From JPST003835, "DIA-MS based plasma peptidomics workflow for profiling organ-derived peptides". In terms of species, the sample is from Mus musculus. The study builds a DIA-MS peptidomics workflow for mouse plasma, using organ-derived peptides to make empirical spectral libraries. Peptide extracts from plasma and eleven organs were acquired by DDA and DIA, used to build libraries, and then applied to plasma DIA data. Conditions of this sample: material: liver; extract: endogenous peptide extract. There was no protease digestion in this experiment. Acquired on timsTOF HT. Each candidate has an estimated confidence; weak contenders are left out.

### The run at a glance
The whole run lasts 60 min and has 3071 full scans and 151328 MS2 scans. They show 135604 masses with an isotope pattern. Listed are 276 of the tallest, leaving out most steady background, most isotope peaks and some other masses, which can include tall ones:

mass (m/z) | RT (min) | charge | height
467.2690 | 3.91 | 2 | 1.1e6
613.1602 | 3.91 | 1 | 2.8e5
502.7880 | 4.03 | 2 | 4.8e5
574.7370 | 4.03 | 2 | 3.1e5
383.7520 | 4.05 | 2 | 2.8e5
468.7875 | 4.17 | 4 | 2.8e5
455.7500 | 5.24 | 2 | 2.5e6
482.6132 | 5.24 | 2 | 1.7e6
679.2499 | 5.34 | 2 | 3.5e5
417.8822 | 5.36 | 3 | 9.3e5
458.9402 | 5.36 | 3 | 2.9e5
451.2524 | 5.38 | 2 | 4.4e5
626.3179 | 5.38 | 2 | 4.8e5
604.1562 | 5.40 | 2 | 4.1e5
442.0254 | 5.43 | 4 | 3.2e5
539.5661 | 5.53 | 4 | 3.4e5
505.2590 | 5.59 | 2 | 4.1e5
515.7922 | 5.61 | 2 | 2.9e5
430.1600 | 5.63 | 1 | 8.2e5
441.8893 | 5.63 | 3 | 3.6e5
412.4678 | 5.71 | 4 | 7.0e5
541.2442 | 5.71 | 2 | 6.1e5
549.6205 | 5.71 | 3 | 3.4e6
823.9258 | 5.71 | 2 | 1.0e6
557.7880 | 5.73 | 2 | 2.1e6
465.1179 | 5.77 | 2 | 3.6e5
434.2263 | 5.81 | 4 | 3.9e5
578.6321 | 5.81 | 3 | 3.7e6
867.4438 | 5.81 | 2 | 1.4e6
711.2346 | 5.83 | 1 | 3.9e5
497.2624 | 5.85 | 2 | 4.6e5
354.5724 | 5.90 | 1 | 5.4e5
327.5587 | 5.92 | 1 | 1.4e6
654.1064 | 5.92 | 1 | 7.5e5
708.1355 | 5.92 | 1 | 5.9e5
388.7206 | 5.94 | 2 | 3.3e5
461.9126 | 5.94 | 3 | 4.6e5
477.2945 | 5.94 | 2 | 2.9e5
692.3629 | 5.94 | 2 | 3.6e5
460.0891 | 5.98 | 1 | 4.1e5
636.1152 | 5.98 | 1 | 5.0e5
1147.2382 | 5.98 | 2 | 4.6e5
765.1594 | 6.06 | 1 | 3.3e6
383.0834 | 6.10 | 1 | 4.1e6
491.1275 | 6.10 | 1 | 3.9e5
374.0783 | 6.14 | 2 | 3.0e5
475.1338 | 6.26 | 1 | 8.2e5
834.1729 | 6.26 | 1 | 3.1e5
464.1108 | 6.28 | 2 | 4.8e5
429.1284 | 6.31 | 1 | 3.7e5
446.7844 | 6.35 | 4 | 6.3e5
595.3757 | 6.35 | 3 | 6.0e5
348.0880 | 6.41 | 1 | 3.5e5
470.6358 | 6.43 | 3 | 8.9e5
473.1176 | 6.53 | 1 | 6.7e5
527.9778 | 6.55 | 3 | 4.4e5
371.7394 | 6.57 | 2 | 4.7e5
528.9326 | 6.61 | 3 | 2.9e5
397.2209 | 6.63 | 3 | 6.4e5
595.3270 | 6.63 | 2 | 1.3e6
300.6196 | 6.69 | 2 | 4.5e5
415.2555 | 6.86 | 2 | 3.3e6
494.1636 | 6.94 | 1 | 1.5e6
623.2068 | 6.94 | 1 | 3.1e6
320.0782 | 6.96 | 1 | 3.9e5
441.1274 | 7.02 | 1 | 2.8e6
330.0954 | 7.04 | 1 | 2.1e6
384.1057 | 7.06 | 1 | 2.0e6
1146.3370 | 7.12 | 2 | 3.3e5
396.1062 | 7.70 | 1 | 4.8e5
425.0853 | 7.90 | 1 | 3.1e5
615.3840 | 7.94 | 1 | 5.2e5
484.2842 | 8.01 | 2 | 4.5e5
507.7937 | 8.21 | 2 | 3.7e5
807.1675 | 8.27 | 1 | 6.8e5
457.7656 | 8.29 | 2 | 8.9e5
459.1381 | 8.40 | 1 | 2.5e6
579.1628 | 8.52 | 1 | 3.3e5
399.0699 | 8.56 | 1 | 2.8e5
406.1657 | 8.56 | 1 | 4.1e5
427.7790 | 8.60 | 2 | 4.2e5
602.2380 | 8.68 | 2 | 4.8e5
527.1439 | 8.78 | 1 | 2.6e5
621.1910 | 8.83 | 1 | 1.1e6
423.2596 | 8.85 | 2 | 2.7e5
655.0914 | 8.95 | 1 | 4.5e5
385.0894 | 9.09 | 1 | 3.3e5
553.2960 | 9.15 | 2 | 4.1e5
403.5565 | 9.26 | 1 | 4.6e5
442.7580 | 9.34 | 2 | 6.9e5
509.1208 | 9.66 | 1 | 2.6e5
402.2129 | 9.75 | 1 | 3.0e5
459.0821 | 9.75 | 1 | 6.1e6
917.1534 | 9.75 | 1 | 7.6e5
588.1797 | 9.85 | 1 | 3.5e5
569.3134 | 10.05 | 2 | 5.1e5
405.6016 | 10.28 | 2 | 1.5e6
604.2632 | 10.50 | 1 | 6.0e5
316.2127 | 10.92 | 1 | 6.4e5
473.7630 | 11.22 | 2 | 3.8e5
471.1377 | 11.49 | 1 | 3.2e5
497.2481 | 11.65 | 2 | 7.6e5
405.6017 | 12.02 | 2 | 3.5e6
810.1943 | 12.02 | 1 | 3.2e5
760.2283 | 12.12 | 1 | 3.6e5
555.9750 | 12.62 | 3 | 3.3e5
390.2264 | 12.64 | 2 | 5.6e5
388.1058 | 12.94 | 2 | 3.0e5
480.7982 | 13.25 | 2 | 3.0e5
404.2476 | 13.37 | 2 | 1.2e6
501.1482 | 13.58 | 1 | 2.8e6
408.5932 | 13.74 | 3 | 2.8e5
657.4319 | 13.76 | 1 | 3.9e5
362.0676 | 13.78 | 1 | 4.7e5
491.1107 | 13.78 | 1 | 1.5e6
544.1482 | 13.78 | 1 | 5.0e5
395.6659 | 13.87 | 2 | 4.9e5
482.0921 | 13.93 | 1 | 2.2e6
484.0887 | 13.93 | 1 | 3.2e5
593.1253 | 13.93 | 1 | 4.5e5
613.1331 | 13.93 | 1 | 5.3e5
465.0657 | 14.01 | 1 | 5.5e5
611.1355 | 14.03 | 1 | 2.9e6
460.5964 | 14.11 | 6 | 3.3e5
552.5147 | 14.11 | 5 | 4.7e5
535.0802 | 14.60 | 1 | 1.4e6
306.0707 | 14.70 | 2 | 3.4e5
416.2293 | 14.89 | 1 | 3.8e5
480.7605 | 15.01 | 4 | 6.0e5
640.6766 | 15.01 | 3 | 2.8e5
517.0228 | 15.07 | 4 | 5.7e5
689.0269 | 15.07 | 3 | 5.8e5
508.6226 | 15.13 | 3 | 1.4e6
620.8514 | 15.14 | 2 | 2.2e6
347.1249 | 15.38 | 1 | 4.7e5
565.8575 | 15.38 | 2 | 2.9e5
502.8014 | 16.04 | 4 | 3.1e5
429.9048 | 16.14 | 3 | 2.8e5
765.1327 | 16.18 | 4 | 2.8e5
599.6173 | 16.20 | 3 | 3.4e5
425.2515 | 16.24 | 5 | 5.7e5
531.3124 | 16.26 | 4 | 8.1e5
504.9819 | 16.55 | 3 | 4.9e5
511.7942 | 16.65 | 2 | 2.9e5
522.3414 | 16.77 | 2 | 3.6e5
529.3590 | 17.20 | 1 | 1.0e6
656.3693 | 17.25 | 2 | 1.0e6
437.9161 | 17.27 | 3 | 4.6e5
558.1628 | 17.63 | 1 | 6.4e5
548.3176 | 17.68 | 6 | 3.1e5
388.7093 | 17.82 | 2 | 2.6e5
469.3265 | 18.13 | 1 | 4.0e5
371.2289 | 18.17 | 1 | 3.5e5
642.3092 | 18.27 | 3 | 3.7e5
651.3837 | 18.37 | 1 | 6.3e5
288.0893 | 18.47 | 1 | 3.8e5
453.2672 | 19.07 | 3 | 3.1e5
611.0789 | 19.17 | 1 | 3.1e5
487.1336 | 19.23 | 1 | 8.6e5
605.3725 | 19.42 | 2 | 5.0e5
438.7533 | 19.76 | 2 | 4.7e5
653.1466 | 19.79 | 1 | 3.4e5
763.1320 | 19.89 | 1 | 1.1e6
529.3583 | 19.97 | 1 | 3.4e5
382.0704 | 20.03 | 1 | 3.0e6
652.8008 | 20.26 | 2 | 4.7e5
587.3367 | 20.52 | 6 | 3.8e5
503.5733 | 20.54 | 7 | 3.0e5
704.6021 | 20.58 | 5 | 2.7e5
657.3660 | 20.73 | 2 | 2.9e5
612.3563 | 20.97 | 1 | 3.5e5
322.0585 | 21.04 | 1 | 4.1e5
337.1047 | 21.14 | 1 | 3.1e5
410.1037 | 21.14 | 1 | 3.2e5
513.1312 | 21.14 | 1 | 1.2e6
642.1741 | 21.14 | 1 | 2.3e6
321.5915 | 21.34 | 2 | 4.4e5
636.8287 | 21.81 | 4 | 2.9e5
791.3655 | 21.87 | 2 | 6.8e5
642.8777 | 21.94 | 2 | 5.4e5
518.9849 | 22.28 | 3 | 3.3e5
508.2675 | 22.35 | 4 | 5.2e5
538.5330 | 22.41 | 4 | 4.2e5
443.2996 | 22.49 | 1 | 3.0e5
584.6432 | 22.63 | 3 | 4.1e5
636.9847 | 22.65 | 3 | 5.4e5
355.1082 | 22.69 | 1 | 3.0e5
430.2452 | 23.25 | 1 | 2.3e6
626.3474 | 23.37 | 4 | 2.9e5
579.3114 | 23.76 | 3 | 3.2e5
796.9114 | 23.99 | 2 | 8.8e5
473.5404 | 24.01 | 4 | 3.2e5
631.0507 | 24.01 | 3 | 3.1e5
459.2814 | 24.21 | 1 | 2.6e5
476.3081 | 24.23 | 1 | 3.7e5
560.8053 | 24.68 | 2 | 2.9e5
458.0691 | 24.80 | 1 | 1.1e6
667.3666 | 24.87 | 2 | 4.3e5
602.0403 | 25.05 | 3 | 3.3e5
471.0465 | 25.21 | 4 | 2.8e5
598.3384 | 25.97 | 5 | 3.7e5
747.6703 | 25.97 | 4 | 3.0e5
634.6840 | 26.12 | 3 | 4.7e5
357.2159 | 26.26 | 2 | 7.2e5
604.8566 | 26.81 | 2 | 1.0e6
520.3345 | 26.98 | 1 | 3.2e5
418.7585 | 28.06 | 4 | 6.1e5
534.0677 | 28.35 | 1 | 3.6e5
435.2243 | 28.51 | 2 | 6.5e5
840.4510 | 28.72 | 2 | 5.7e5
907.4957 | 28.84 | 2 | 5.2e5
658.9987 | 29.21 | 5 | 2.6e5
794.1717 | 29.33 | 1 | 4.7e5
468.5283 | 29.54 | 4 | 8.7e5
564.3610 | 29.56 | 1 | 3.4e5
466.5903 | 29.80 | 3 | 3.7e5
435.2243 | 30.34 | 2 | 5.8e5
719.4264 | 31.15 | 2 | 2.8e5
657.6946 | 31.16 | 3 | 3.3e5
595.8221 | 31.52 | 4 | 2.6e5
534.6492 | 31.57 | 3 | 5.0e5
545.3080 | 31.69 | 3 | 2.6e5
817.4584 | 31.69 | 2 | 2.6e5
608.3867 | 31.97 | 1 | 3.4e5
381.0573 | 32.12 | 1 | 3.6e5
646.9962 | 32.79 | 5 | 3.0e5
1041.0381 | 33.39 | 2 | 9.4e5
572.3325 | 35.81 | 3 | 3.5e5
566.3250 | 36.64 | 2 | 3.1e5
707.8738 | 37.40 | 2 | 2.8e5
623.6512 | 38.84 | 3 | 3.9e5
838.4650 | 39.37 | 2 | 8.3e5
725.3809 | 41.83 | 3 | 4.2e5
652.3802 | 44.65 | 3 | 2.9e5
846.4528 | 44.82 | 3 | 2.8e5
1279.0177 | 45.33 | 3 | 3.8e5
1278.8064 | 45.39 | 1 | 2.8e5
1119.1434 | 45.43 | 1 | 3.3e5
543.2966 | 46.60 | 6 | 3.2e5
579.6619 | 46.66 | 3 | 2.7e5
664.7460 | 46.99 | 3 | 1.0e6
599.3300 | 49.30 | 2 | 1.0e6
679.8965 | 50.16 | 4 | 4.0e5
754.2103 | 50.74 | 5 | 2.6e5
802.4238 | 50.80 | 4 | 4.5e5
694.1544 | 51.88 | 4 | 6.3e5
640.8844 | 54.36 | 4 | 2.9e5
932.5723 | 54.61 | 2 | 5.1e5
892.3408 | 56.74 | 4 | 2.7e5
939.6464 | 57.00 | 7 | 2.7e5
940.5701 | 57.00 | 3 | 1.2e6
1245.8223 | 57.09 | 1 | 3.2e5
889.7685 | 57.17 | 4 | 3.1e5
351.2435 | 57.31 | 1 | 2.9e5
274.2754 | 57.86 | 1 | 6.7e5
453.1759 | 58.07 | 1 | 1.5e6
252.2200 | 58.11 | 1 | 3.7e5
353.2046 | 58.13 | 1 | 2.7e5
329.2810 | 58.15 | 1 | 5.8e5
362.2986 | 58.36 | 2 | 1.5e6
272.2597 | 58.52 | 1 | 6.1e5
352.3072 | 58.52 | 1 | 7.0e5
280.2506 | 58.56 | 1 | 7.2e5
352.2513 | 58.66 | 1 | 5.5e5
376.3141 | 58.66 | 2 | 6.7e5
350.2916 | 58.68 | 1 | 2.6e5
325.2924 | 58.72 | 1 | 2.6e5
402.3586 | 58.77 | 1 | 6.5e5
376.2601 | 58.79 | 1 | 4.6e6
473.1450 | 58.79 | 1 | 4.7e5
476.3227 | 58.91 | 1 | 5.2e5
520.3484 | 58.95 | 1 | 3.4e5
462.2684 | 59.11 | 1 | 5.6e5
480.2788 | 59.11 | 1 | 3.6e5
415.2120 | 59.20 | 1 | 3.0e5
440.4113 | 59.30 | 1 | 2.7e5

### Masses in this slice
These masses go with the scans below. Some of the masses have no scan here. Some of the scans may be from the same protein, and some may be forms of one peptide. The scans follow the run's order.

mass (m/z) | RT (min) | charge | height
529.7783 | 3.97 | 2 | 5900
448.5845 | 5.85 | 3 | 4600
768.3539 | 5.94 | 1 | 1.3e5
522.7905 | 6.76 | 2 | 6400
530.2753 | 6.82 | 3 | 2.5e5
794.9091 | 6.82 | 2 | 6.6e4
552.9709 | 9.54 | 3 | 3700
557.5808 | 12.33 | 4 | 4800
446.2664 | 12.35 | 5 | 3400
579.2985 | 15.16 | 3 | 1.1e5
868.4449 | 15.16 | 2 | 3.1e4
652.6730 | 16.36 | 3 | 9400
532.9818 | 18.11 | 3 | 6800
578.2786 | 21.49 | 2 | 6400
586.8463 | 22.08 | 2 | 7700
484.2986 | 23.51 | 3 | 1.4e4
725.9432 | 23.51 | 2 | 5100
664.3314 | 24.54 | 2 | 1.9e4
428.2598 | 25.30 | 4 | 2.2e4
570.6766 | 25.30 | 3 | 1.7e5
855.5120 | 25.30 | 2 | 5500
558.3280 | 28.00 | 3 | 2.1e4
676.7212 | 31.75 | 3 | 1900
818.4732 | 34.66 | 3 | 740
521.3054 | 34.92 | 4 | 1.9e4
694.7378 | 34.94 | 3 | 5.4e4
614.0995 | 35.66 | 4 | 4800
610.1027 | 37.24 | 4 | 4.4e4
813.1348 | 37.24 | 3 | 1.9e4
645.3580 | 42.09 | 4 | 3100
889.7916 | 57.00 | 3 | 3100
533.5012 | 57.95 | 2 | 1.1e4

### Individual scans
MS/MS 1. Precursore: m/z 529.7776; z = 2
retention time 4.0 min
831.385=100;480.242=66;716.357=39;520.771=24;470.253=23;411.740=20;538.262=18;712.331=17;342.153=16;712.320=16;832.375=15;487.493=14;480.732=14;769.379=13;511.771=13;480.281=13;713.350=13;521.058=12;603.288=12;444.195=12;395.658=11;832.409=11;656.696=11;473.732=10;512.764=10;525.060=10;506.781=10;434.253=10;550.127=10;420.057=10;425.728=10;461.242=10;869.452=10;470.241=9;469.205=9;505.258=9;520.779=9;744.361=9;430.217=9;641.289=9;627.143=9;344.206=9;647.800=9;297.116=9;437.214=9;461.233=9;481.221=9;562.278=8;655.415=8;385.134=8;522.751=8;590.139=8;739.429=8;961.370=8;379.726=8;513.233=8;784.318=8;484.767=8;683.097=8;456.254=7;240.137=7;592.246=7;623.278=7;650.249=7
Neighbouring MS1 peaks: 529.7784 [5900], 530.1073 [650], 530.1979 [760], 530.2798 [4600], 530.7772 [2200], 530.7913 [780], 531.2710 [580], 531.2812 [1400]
Proposed peptides: {"VKDGPGGKEAT": "99%"}
From: Sterol carrier protein 2 (Scp2, P32020)
Peak assignments:
mz,ion
505.258,y5+
562.278,y6+
716.357,y8+
831.385,y9+
480.242,y10++
470.253,b10++
240.137,b5-H2O++
425.728,b9-H2O++
461.242,b10-H2O++
520.771,precursor-H2O++

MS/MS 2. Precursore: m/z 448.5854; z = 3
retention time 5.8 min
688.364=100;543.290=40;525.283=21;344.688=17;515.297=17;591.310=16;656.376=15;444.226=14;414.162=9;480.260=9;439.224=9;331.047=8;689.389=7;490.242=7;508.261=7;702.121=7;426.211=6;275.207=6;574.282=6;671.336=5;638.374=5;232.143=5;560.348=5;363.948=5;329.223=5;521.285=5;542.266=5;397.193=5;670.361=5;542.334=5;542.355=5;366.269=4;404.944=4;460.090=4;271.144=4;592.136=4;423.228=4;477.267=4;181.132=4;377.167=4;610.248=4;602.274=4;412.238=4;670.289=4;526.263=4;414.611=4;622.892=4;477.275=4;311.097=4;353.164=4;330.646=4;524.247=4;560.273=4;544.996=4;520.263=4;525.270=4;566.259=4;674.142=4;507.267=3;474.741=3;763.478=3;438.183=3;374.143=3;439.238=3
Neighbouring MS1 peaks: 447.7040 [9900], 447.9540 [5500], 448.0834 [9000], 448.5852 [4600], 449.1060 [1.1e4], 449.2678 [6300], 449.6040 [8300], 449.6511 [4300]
Proposed peptides: {"NGKGSVLPNSDKK": "99%"}
From: Sterol carrier protein 2 (Scp2, P32020)
Peak assignments:
mz,ion
275.207,y2+
477.267,y4+
591.310,y5+
688.364,y6+
344.688,y6++
444.226,b5+
543.290,b6+
656.376,b7+
574.282,y5-NH3+
670.361,y6-H2O+
671.336,y6-NH3+
426.211,b5-H2O+
525.283,b6-H2O+
526.263,b6-NH3+
638.374,b7-H2O+
515.297,a6+
414.162,int. PNSD

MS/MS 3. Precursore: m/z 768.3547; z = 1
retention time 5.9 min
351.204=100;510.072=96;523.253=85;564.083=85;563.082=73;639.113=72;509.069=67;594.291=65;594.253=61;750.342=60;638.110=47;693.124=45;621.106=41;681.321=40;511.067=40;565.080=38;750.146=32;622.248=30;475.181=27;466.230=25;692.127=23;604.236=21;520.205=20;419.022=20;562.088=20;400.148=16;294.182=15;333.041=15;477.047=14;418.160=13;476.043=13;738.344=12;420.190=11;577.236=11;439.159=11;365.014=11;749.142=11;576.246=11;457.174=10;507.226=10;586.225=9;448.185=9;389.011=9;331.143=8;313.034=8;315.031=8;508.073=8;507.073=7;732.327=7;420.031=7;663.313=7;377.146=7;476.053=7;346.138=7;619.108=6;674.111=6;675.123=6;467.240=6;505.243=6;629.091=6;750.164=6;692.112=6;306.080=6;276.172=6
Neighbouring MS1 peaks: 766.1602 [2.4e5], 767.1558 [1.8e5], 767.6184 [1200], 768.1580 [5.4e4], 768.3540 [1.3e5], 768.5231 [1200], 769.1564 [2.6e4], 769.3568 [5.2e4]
Proposed peptides: {"SSAGDGFK": "99%"}
From: Sterol carrier protein 2 (Scp2, P32020)
Peak assignments:
mz,ion
294.182,y2+
351.204,y3+
466.230,y4+
523.253,y5+
594.291,y6+
681.321,y7+
418.160,b5+
475.181,b6+
622.248,b7+
276.172,y2-H2O+
505.243,y5-H2O+
663.313,y7-H2O+
400.148,b5-H2O+
457.174,b6-H2O+
604.236,b7-H2O+
594.253,a7+
750.342,precursor-H2O+
377.146,int. GDGF

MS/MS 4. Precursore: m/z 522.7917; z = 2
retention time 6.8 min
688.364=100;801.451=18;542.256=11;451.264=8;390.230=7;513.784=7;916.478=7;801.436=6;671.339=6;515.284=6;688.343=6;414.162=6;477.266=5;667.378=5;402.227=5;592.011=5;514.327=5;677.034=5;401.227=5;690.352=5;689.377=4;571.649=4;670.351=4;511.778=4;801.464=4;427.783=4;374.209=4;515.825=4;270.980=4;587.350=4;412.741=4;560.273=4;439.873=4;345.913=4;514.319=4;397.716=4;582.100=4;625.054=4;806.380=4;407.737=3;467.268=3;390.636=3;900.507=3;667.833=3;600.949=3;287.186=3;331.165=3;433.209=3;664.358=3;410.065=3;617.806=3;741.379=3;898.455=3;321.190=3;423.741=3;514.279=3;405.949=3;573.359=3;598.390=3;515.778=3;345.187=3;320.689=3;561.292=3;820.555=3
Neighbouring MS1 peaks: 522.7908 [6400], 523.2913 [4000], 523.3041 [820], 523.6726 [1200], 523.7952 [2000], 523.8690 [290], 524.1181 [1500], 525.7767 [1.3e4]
Proposed peptides: {"GSVLPNSDKK": "95%"}
From: Sterol carrier protein 2 (Scp2, P32020)
Peak assignments:
mz,ion
390.230,y3+
477.266,y4+
688.364,y6+
801.451,y7+
401.227,y7++
900.507,y8+
898.455,b9+
670.351,y6-H2O+
671.339,y6-NH3+
513.784,precursor-H2O++
514.279,precursor-NH3++
414.162,int. PNSD
542.256,int. PNSDK

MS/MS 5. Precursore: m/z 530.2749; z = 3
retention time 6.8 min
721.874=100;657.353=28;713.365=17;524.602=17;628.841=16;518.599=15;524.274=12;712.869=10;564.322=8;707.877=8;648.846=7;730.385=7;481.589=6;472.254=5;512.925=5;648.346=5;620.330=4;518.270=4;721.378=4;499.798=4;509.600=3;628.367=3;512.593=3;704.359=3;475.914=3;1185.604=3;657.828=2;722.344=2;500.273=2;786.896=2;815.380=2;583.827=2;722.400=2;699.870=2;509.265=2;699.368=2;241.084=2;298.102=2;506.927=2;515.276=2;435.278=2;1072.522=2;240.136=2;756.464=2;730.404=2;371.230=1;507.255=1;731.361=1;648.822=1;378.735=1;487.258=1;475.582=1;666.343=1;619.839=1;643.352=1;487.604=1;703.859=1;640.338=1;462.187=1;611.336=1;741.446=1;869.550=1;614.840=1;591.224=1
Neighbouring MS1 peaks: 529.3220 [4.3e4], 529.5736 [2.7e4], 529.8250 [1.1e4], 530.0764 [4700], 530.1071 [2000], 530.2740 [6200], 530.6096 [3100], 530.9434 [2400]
Proposed peptides: {"KEIEKKLEEEGEQ": "99%"}
From: Sterol carrier protein 2 (Scp2, P32020)
Peak assignments:
mz,ion
462.187,y4+
591.224,y5+
666.343,y11++
371.230,b3+
500.273,b4+
628.367,b5+
756.464,b6+
378.735,b6++
869.550,b7+
435.278,b7++
499.798,b8++
564.322,b9++
628.841,b10++
657.353,b11++
721.874,b12++
1072.522,y9-NH3+
657.828,y11-NH3++
722.344,y12-NH3++
240.136,b2-H2O+
611.336,b5-NH3+
619.839,b10-H2O++
620.330,b10-NH3++
648.346,b11-H2O++
648.846,b11-NH3++
712.869,b12-H2O++
713.365,b12-NH3++
524.274,precursor-H2O+++
524.602,precursor-NH3+++

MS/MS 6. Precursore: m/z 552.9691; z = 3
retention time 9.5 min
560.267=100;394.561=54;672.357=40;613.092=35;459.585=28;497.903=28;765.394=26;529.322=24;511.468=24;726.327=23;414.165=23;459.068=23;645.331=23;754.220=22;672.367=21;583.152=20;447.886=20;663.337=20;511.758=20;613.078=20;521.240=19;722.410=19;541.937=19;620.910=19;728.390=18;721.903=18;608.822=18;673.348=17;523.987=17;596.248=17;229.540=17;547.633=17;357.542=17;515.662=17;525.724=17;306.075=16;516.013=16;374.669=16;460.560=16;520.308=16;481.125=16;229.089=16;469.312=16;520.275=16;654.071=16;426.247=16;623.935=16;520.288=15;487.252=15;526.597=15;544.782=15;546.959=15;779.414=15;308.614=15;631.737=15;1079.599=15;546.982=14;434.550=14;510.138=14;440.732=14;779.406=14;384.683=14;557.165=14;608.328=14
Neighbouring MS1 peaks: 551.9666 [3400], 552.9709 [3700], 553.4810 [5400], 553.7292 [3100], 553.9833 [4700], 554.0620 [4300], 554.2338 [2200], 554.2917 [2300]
Proposed peptides: {"VDVKNGKGSVLPNSDK": "90%"}
From: Sterol carrier protein 2 (Scp2, P32020)
Peak assignments:
mz,ion
560.267,y5+
673.348,y6+
672.367,y13++
721.903,y14++
779.414,y15++
546.959,precursor-H2O+++
722.410,y14++ isotope

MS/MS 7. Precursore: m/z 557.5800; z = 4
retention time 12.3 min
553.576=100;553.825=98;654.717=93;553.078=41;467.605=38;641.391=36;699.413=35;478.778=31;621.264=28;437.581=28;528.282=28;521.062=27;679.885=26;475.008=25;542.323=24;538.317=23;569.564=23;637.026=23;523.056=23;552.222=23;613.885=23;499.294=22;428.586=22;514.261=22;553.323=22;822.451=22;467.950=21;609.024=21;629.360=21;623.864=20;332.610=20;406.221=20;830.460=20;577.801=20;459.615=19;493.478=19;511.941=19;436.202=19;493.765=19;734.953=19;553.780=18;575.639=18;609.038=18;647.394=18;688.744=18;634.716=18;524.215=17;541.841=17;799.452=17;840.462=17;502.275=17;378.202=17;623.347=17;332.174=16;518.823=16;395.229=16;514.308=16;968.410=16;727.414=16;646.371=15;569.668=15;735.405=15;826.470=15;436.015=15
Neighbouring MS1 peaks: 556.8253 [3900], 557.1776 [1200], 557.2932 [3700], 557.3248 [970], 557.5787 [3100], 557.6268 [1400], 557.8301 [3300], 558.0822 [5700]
Proposed peptides: {"FTRVAAGSRGAAVRKGSPRLLG": "90%"}
From: Prostaglandin E synthase 2 (Ptges2, Q8BWM0)
Peak assignments:
mz,ion
699.413,y7+
541.841,y10++
641.391,y13++
646.371,b6+
502.275,b10++
467.605,b14+++
493.765,b10-NH3++
553.078,precursor-H2O++++
553.323,precursor-NH3++++

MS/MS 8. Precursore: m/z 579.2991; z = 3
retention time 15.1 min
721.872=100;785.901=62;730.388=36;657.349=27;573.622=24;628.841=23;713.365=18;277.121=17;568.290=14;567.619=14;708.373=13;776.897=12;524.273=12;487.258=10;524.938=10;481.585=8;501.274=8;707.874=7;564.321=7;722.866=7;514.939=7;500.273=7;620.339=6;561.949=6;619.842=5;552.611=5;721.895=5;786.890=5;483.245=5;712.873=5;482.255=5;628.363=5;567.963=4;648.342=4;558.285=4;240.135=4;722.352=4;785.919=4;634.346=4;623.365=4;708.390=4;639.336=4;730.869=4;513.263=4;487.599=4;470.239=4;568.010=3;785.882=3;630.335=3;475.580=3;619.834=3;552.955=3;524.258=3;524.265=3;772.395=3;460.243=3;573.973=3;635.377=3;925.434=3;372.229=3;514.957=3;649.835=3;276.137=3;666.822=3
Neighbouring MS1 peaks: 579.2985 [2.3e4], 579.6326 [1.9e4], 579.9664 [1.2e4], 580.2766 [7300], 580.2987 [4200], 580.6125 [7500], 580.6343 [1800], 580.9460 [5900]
Compared with scan 5, this peptide measures about 147.07 Da heavier. Recurring here: that scan's b4+, b5+, b9++, b10++, b11++ and b12++.
Proposed peptides: {"KEIEKKLEEEGEQF": "99%"}
From: Sterol carrier protein 2 (Scp2, P32020)
Peak assignments:
mz,ion
500.273,b4+
628.363,b5+
564.321,b9++
628.841,b10++
657.349,b11++
721.872,b12++
785.901,b13++
276.137,y2-H2O+
277.121,y2-NH3+
730.869,y12-H2O++
240.135,b2-H2O+
482.255,b4-H2O+
483.245,b4-NH3+
619.834,b10-H2O++
620.339,b10-NH3++
648.342,b11-H2O++
712.873,b12-H2O++
713.365,b12-NH3++
776.897,b13-H2O++
573.622,precursor-NH3+++

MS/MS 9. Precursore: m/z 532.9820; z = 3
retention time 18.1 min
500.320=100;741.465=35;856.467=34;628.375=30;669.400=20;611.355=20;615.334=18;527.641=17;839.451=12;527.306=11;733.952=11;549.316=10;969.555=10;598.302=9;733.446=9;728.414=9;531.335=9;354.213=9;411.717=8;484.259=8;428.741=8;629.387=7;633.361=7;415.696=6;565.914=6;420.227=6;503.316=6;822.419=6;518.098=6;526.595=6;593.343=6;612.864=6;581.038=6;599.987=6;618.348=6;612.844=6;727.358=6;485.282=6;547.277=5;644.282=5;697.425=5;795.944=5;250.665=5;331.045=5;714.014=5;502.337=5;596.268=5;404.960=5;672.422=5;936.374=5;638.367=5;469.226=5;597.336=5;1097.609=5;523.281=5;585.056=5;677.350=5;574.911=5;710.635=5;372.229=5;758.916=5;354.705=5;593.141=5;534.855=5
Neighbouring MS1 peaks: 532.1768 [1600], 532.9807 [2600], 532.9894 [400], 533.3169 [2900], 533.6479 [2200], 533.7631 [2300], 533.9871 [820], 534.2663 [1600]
Proposed peptides: {"MKLQNLQLQPGKAK": "99%"}
From: Sterol carrier protein 2 (Scp2, P32020)
Peak assignments:
mz,ion
500.320,y5+
250.665,y5++
628.375,y6+
741.465,y7+
612.864,y11++
669.400,y12++
733.446,y13++
615.334,b5+
728.414,b6+
856.467,b7+
428.741,b7++
969.555,b8+
485.282,b8++
1097.609,b9+
549.316,b9++
611.355,y6-NH3+
484.259,b4-NH3+
598.302,b5-NH3+
839.451,b7-NH3+
420.227,b7-NH3++
527.306,precursor-NH3+++
354.213,int. PGKA
527.641,precursor-NH3+++ isotope
733.952,y13++ isotope

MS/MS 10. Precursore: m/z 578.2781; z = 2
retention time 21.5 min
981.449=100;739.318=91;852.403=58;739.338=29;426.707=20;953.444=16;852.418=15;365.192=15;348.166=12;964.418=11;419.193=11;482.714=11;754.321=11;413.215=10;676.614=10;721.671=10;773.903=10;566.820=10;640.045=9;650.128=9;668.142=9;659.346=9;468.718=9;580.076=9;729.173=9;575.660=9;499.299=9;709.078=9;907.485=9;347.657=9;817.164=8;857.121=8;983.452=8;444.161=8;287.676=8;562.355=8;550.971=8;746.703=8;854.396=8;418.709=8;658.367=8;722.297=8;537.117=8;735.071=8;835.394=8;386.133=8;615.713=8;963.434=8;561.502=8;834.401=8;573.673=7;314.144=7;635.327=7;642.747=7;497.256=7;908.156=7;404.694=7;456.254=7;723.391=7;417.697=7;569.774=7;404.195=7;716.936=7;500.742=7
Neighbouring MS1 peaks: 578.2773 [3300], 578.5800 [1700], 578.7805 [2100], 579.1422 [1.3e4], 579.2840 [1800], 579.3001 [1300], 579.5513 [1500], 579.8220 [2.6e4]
Proposed peptides: {"QVHMDQLEVG": "90%"}
From: Cathepsin D (Ctsd, P18242)
Peak assignments:
mz,ion
365.192,b3+
739.318,b6+
852.403,b7+
426.707,b7++
981.449,b8+
348.166,b3-NH3+
722.297,b6-NH3+
834.401,b7-H2O+
417.697,b7-H2O++
963.434,b8-H2O+
964.418,b8-NH3+
482.714,b8-NH3++
569.774,precursor-NH3++

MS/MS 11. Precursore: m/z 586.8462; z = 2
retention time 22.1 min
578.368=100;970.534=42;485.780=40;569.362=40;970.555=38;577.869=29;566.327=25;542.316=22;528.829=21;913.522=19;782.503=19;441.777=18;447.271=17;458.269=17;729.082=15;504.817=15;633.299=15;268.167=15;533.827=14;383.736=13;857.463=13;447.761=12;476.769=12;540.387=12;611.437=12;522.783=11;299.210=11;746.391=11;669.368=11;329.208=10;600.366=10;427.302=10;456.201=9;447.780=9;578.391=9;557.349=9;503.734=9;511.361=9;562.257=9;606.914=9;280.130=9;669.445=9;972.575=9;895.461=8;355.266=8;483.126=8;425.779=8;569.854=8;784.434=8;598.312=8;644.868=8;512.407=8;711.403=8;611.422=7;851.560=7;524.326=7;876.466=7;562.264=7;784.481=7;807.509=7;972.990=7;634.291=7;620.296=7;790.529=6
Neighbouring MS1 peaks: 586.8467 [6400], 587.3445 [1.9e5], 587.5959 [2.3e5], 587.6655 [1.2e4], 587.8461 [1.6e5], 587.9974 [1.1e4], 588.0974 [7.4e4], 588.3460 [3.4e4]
Proposed peptides: {"GKLKIAGNMGLA": "99%"}
From: Sterol carrier protein 2 (Scp2, P32020)
Peak assignments:
mz,ion
562.264,y6+
633.299,y7+
746.391,y8+
299.210,b3+
427.302,b4+
540.387,b5+
611.422,b6+
782.503,b8+
913.522,b9+
970.555,b10+
485.780,b10++
542.316,b11++
857.463,y9-NH3+
970.534,y10-NH3+
476.769,b10-H2O++

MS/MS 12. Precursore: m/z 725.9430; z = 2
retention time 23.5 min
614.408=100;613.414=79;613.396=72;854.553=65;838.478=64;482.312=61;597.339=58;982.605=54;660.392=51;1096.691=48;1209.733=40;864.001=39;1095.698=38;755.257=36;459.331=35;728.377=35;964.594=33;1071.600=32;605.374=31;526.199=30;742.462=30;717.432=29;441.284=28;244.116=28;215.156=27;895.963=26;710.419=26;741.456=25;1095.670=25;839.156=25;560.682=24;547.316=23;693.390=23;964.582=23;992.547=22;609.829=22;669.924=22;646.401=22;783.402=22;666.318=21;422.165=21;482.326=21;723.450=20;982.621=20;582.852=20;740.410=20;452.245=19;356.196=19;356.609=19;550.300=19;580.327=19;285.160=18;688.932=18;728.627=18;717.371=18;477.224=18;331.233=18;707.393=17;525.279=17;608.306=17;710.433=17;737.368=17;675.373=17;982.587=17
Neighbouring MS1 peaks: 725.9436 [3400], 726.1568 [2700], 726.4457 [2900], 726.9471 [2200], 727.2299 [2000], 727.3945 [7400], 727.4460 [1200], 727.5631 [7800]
Proposed peptides: {"LQNLQLQPGKAKL": "99%"}
From: Sterol carrier protein 2 (Scp2, P32020)
Peak assignments:
mz,ion
331.233,y3+
459.331,y4+
613.396,y6+
741.456,y7+
854.553,y8+
982.605,y9+
1095.698,y10+
1209.733,y11+
605.374,y11++
356.196,b3+
597.339,b5+
710.419,b6+
838.478,b7+
992.547,b9+
660.392,b12++
452.245,b4-NH3+
693.390,b6-NH3+
717.432,precursor-NH3++
482.312,int. PGKAK

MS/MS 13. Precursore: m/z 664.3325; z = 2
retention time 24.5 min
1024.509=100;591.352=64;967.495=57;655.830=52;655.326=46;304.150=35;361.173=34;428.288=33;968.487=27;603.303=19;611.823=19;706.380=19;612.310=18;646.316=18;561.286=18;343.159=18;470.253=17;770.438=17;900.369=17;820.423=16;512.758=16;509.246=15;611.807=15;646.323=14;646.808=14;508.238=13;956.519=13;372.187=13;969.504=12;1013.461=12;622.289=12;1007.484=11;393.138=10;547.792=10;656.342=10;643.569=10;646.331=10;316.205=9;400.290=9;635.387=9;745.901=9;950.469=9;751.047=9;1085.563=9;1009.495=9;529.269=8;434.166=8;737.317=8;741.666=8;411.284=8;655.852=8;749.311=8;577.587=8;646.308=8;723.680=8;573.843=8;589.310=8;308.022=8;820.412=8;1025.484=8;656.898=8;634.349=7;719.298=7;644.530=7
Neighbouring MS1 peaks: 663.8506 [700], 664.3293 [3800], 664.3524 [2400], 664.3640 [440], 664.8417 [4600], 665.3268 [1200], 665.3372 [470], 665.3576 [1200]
Proposed peptides: {"KSVLYDNFGPTS": "99%"}
From: tRNA pseudouridine synthase-like 1 (Pusl1, A2ADA5)
Peak assignments:
mz,ion
304.150,y3+
361.173,y4+
508.238,y5+
622.289,y6+
737.317,y7+
900.369,y8+
1013.461,y9+
428.288,b4+
591.352,b5+
706.380,b6+
820.423,b7+
967.495,b8+
1024.509,b9+
512.758,b9++
561.286,b10++
611.807,b11++
343.159,y4-H2O+
719.298,y7-H2O+
950.469,b8-NH3+
1007.484,b9-NH3+
603.303,b11-NH3++
400.290,a4+
655.326,precursor-H2O++
393.138,int. YDN
434.166,int. DNFG
612.310,b11++ isotope
655.830,precursor-H2O++ isotope

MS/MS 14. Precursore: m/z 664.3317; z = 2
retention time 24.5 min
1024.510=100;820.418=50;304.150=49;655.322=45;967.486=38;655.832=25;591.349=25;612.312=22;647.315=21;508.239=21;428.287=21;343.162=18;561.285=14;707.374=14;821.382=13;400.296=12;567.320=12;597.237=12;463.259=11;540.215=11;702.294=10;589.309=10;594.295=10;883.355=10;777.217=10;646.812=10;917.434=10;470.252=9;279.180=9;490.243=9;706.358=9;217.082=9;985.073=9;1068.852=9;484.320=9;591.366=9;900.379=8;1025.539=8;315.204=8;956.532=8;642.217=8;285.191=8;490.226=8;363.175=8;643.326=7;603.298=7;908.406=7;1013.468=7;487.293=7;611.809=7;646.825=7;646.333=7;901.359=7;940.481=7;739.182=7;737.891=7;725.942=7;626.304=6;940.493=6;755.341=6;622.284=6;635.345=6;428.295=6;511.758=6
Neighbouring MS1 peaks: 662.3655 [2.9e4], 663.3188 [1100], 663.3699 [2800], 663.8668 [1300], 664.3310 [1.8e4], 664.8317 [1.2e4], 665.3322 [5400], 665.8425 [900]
The same precursor as scan 13 and at about the same time. The peaks in common include scan 13's b9+, b10++, b11++, y3+, y5+, y6+, y8+ and y9+.
Proposed peptides: {"KSVLYDNFGPTS": "99%"}
From: tRNA pseudouridine synthase-like 1 (Pusl1, A2ADA5)
Peak assignments:
mz,ion
304.150,y3+
508.239,y5+
622.284,y6+
900.379,y8+
1013.468,y9+
315.204,b3+
428.287,b4+
591.349,b5+
820.418,b7+
967.486,b8+
1024.510,b9+
561.285,b10++
611.809,b11++
343.162,y4-H2O+
490.226,y5-H2O+
883.355,y8-NH3+
603.298,b11-NH3++
655.322,precursor-H2O++

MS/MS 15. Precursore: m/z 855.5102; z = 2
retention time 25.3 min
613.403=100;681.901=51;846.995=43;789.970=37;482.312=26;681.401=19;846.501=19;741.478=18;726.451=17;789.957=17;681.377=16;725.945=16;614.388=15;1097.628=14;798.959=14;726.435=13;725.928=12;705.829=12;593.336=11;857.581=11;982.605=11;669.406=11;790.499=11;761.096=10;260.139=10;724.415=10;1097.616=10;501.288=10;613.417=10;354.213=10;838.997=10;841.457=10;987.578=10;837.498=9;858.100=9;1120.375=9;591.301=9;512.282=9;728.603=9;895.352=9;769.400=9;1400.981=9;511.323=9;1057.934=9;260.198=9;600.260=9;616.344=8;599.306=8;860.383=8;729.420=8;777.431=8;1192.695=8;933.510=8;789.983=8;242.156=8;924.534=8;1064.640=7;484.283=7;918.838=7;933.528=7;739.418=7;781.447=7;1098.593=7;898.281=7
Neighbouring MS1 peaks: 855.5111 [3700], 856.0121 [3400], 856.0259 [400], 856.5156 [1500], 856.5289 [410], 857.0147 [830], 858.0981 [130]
Relative to scan 9, this peptide measures about 113.08 Da heavier. Recurring here: that scan's b9+. Moved by the same mass, divided by the ion's charge: scan 9's y5+ to 613.403 (y6+ here), y11++ to 669.406 (y12++ here), y12++ to 725.945 (y13++ here), y13++ to 789.983 (y14++ here).
Proposed peptides: {"MKLQNLQLQPGKAKL": "99%"}
From: Sterol carrier protein 2 (Scp2, P32020)
Peak assignments:
mz,ion
260.198,y2+
613.403,y6+
982.605,y9+
669.406,y12++
725.945,y13++
789.983,y14++
260.139,b2+
501.288,b4+
1097.616,b9+
789.957,b14++
1192.695,y11-NH3+
681.401,b12-H2O++
781.447,b14-NH3++
846.501,precursor-H2O++
846.995,precursor-NH3++
354.213,int. PGKA
482.312,int. PGKAK
726.451,y13++ isotope

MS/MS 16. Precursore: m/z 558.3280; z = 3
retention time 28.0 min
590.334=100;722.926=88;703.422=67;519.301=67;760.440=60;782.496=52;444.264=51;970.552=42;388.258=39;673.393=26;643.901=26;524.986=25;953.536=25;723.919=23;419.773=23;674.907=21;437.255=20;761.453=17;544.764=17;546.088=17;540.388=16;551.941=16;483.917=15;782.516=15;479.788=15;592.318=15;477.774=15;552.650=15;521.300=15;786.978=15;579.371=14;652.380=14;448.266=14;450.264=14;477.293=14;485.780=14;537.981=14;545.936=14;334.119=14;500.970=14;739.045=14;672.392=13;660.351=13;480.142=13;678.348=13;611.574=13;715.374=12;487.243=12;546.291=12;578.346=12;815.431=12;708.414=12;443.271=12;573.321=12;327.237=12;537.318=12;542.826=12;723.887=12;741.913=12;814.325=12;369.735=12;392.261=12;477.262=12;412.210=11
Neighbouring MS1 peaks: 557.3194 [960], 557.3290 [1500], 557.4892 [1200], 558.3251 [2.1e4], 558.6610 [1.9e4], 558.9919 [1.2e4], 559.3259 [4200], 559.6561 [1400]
Against scan 11, this peptide measures about 500.28 Da heavier. Shared peaks include that scan's b5+, b8+, b10+ and b10++.
Proposed peptides: {"GKLKIAGNMGLAMKLQ": "90%"}
From: Sterol carrier protein 2 (Scp2, P32020)
Peak assignments:
mz,ion
388.258,y3+
519.301,y4+
590.334,y5+
703.422,y6+
760.440,y7+
540.388,b5+
782.496,b8+
970.552,b10+
485.780,b10++
448.266,b9-H2O++
953.536,b10-NH3+
477.262,b10-NH3++
552.650,precursor-NH3+++
444.264,int. LAMK

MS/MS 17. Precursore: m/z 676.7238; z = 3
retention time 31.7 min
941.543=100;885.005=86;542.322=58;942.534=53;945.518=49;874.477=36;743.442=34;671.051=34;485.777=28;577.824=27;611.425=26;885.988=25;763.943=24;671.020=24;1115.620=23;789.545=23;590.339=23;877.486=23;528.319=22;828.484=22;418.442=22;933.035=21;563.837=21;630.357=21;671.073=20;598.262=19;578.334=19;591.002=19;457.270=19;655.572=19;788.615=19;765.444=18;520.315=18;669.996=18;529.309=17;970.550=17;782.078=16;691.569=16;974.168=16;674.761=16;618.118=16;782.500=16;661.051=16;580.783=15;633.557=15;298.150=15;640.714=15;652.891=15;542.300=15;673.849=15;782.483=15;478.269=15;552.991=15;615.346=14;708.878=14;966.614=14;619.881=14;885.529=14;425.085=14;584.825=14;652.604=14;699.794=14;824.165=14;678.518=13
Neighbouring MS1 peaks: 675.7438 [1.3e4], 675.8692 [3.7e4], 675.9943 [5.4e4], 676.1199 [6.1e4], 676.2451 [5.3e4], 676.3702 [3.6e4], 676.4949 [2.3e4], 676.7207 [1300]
Against scan 16, this peptide measures about 355.19 Da heavier. Recurring here: scan 16's b8+, b10+ and b10++. Shifted by that mass: that scan's y3+ to 743.442 (y6+ here), y4+ to 874.477 (y7+ here), y5+ to 945.518 (y8+ here), y7+ to 1115.620 (y10+ here).
Proposed peptides: {"GKLKIAGNMGLAMKLQNLQ": "99%"}
From: Sterol carrier protein 2 (Scp2, P32020)
Peak assignments:
mz,ion
615.346,y5+
743.442,y6+
874.477,y7+
945.518,y8+
1115.620,y10+
611.425,b6+
782.483,b8+
457.270,b9++
970.550,b10+
485.777,b10++
542.322,b11++
763.943,b15++
885.005,b17++
941.543,b18++
933.035,b18-NH3++
671.051,precursor-NH3+++

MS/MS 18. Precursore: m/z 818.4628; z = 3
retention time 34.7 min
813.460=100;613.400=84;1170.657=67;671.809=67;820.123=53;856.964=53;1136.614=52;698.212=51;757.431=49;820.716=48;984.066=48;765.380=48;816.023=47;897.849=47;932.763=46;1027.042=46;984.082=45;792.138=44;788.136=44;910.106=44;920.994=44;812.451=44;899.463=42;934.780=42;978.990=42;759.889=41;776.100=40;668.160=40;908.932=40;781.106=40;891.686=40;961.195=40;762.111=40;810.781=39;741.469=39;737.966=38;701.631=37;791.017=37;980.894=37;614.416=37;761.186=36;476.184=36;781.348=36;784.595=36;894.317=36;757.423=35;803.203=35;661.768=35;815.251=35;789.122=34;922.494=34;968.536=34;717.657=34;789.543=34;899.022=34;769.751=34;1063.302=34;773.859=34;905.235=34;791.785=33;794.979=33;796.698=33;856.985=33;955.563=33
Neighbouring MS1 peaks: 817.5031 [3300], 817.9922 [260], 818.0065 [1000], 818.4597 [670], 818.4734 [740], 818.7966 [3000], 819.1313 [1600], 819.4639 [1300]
Proposed peptides: {"IAGNMGLAM[Oxidation]KLQNLQLQPGKAKL": "90%"}
From: Sterol carrier protein 2 (Scp2, P32020)
Peak assignments:
mz,ion
613.400,y6+
741.469,y7+
899.022,y16++
955.563,y17++
984.082,y18++
1170.657,y22++
856.964,b16++
920.994,b17++
812.451,precursor-H2O+++

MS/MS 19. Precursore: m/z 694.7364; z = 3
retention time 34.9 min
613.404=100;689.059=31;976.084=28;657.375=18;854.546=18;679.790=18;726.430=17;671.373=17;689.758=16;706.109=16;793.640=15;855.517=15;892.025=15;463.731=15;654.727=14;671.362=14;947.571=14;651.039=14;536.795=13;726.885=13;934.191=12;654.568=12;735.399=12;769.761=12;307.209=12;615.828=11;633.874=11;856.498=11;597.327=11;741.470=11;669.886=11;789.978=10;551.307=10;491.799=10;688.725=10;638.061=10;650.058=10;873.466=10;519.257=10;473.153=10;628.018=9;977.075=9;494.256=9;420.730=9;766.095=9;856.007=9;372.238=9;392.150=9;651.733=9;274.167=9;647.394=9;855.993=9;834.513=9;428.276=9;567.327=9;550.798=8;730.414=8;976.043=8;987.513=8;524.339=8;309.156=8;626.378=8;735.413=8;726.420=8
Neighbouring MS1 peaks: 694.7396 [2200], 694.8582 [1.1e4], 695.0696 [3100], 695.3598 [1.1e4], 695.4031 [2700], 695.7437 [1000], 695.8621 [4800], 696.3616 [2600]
Compared with scan 15, the neutral mass is about 372.18 Da heavier. The peaks in common include that scan's y6+ and y14++. Shifted by that mass, divided by the ion's charge: scan 15's b4+ to 873.466 (b8+ here), b14++ to 976.043 (b18++ here), y12++ to 855.517 (y15++ here).
Proposed peptides: {"MGLAMKLQNLQLQPGKAKL": "99%"}
From: Sterol carrier protein 2 (Scp2, P32020)
Peak assignments:
mz,ion
613.404,y6+
307.209,y6++
741.470,y7+
854.546,y8+
491.799,y9++
789.978,y14++
855.517,y15++
947.571,y17++
976.084,y18++
873.466,b8+
987.513,b9+
494.256,b9++
550.798,b10++
671.373,b12++
735.399,b13++
976.043,b18++
726.885,b13-NH3++
688.725,precursor-H2O+++
689.059,precursor-NH3+++

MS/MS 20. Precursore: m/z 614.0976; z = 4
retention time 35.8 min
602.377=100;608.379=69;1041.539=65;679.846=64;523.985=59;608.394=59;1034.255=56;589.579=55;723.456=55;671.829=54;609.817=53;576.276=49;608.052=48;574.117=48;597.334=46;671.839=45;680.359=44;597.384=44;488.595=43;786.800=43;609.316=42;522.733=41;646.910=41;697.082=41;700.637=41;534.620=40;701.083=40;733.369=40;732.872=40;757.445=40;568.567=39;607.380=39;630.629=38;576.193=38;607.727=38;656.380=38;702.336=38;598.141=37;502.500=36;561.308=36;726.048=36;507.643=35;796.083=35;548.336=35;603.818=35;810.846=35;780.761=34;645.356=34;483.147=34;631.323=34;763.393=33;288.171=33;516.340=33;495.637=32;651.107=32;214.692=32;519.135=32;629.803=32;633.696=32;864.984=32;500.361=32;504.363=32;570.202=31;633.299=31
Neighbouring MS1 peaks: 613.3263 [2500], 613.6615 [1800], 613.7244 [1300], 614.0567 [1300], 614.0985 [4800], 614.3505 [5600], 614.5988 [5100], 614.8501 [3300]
Proposed peptides: {"IAGNMGLAM[Oxidation]KLQNLQLQPGKAKL": "30%", "IAGNM[Oxidation]GLAMKLQNLQLQPGKAKL": "30%"}
From: Sterol carrier protein 2 (Scp2, P32020), if the peptide is right
Peak assignments (top candidate):
mz,ion
516.340,y5+
656.380,y18+++
780.761,y22+++
679.846,b13++

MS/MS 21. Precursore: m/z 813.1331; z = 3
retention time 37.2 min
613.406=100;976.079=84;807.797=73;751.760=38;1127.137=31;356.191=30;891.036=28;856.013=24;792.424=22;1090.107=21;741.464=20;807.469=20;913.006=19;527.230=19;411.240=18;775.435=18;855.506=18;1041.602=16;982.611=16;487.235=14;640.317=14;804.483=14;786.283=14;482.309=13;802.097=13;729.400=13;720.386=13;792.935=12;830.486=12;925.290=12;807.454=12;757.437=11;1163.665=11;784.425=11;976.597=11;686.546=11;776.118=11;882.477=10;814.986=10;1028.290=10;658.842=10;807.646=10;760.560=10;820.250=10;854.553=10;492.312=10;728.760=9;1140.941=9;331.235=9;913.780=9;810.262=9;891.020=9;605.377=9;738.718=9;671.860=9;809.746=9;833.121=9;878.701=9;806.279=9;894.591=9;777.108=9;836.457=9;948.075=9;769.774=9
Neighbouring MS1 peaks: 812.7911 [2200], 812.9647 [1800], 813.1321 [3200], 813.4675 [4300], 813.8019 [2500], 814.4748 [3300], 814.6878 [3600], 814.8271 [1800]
Against scan 18, the neutral mass is about 15.99 Da lighter. The peaks in common include that scan's y6+ and y7+. Shifted by that mass, divided by the ion's charge: scan 18's b17++ to 913.006, y16++ to 891.020, y18++ to 976.079.
Proposed peptides: {"IAGNMGLAMKLQNLQLQPGKAKL": "99%"}
From: Sterol carrier protein 2 (Scp2, P32020)
Peak assignments:
mz,ion
331.235,y3+
613.406,y6+
741.464,y7+
854.553,y8+
982.611,y9+
605.377,y11++
855.506,y15++
891.020,y16++
976.079,y18++
1041.602,y19++
1127.137,y21++
751.760,y21+++
775.435,y22+++
356.191,b4+
487.235,b5+
671.860,b13++
792.424,b15++
913.006,b17++
1090.107,y20-NH3++
527.230,b6-NH3+
640.317,b7-NH3+
807.454,precursor-NH3+++
411.240,int. QPGK
482.309,int. PGKAK
856.013,y15++ isotope

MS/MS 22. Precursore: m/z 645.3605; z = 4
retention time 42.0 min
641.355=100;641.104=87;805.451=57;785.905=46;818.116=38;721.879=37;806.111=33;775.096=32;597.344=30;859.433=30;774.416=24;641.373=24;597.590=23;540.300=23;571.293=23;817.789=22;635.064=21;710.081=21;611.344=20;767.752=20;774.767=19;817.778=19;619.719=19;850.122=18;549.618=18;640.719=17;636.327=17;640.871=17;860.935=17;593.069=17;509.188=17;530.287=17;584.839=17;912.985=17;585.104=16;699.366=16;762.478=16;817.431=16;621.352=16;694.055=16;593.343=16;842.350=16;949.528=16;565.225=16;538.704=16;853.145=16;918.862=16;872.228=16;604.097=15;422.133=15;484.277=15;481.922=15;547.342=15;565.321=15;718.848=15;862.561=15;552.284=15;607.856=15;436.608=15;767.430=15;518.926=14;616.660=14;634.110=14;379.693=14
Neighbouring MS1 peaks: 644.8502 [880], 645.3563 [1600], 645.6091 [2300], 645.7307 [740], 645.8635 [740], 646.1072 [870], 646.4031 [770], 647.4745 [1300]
Proposed peptides: {"KEIEKKLEEEGEQFVKKIGGIF": "90%"}
From: Sterol carrier protein 2 (Scp2, P32020)
Peak assignments:
mz,ion
762.478,y7+
774.416,y20+++
817.431,y21+++
721.879,b12++
785.905,b13++
859.433,b14++
767.430,b20+++
611.344,b5-NH3+
641.104,precursor-NH3++++
641.355,precursor-NH3++++ isotope

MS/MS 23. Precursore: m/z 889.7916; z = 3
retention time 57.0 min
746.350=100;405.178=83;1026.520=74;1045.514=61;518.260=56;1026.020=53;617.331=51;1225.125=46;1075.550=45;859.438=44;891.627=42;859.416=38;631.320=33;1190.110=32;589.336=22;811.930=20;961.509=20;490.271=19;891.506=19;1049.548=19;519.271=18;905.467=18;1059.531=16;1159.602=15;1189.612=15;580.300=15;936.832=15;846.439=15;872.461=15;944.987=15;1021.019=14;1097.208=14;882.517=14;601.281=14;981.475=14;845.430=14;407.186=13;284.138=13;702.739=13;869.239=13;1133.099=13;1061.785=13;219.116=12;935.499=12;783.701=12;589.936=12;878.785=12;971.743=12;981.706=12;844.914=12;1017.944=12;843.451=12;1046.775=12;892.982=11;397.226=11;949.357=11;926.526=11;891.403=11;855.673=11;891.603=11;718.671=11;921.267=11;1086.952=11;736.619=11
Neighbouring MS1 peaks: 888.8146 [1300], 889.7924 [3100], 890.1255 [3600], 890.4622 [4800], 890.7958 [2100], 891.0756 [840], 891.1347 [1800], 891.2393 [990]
Proposed peptides: {"AFADIVYSLKESGQLWLDAYLHQ": "99%"}
From: Acyl-CoA (8-3)-desaturase (Fads1, Q920L1)
Peak assignments:
mz,ion
284.138,y2+
397.226,y3+
631.320,y5+
746.350,y6+
859.438,y7+
1045.514,y8+
1026.020,y17++
1075.550,y18++
1189.612,y20++
1225.125,y21++
219.116,b2+
405.178,b4+
518.260,b5+
617.331,b6+
811.930,b15++
961.509,b17++
490.271,a5+
589.336,a6+
1026.520,y17++ isotope
1190.110,y20++ isotope

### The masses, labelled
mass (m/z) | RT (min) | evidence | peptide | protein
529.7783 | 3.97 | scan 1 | VKDGPGGKEAT | Scp2
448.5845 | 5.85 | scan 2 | NGKGSVLPNSDKK | Scp2
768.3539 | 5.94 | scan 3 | SSAGDGFK | Scp2
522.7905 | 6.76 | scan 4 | GSVLPNSDKK | Scp2
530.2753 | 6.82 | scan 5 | KEIEKKLEEEGEQ | Scp2
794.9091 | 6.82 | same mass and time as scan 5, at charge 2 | KEIEKKLEEEGEQ | Scp2
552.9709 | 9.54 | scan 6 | VDVKNGKGSVLPNSDK | Scp2
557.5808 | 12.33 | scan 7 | FTRVAAGSRGAAVRKGSPRLLG | Ptges2
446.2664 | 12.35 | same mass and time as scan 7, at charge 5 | FTRVAAGSRGAAVRKGSPRLLG | Ptges2
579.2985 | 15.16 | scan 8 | KEIEKKLEEEGEQF | Scp2
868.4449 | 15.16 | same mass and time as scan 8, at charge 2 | KEIEKKLEEEGEQF | Scp2
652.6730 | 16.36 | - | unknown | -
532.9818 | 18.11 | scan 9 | MKLQNLQLQPGKAK | Scp2
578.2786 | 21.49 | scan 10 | QVHMDQLEVG | Ctsd
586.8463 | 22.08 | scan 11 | GKLKIAGNMGLA | Scp2
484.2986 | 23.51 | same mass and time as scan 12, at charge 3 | LQNLQLQPGKAKL | Scp2
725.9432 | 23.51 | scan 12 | LQNLQLQPGKAKL | Scp2
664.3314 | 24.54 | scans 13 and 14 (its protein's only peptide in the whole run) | KSVLYDNFGPTS | Pusl1 (rests on one peptide)
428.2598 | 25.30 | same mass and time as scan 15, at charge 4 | MKLQNLQLQPGKAKL | Scp2
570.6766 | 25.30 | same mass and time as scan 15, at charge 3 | MKLQNLQLQPGKAKL | Scp2
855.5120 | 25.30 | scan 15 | MKLQNLQLQPGKAKL | Scp2
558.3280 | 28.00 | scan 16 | GKLKIAGNMGLAMKLQ | Scp2
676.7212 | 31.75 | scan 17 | GKLKIAGNMGLAMKLQNLQ | Scp2
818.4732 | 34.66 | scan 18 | IAGNMGLAM[Oxidation]KLQNLQLQPGKAKL | Scp2
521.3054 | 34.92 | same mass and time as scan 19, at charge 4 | MGLAMKLQNLQLQPGKAKL | Scp2
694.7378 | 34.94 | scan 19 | MGLAMKLQNLQLQPGKAKL | Scp2
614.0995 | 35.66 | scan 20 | IAGNMGLAM[Oxidation]KLQNLQLQPGKAKL (only a guess) | Scp2, if the peptide is right
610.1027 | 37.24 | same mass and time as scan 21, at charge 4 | IAGNMGLAMKLQNLQLQPGKAKL | Scp2
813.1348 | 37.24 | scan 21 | IAGNMGLAMKLQNLQLQPGKAKL | Scp2
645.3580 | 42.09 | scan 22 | KEIEKKLEEEGEQFVKKIGGIF | Scp2
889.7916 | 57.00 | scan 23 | AFADIVYSLKESGQLWLDAYLHQ | Fads1
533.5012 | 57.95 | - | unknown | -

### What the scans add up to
- Scans 1, 2, 3, 4, 5, 6, 8, 9, 11, 12, 15, 16, 17, 18, 19, 21 and 22: 16 peptides of Sterol carrier protein 2 (Scp2, P32020). These scans cover residues 425-432, 438-459, 463-473, 476-492 and 521-547 of its 547 residues. Scan 20 may belong here too.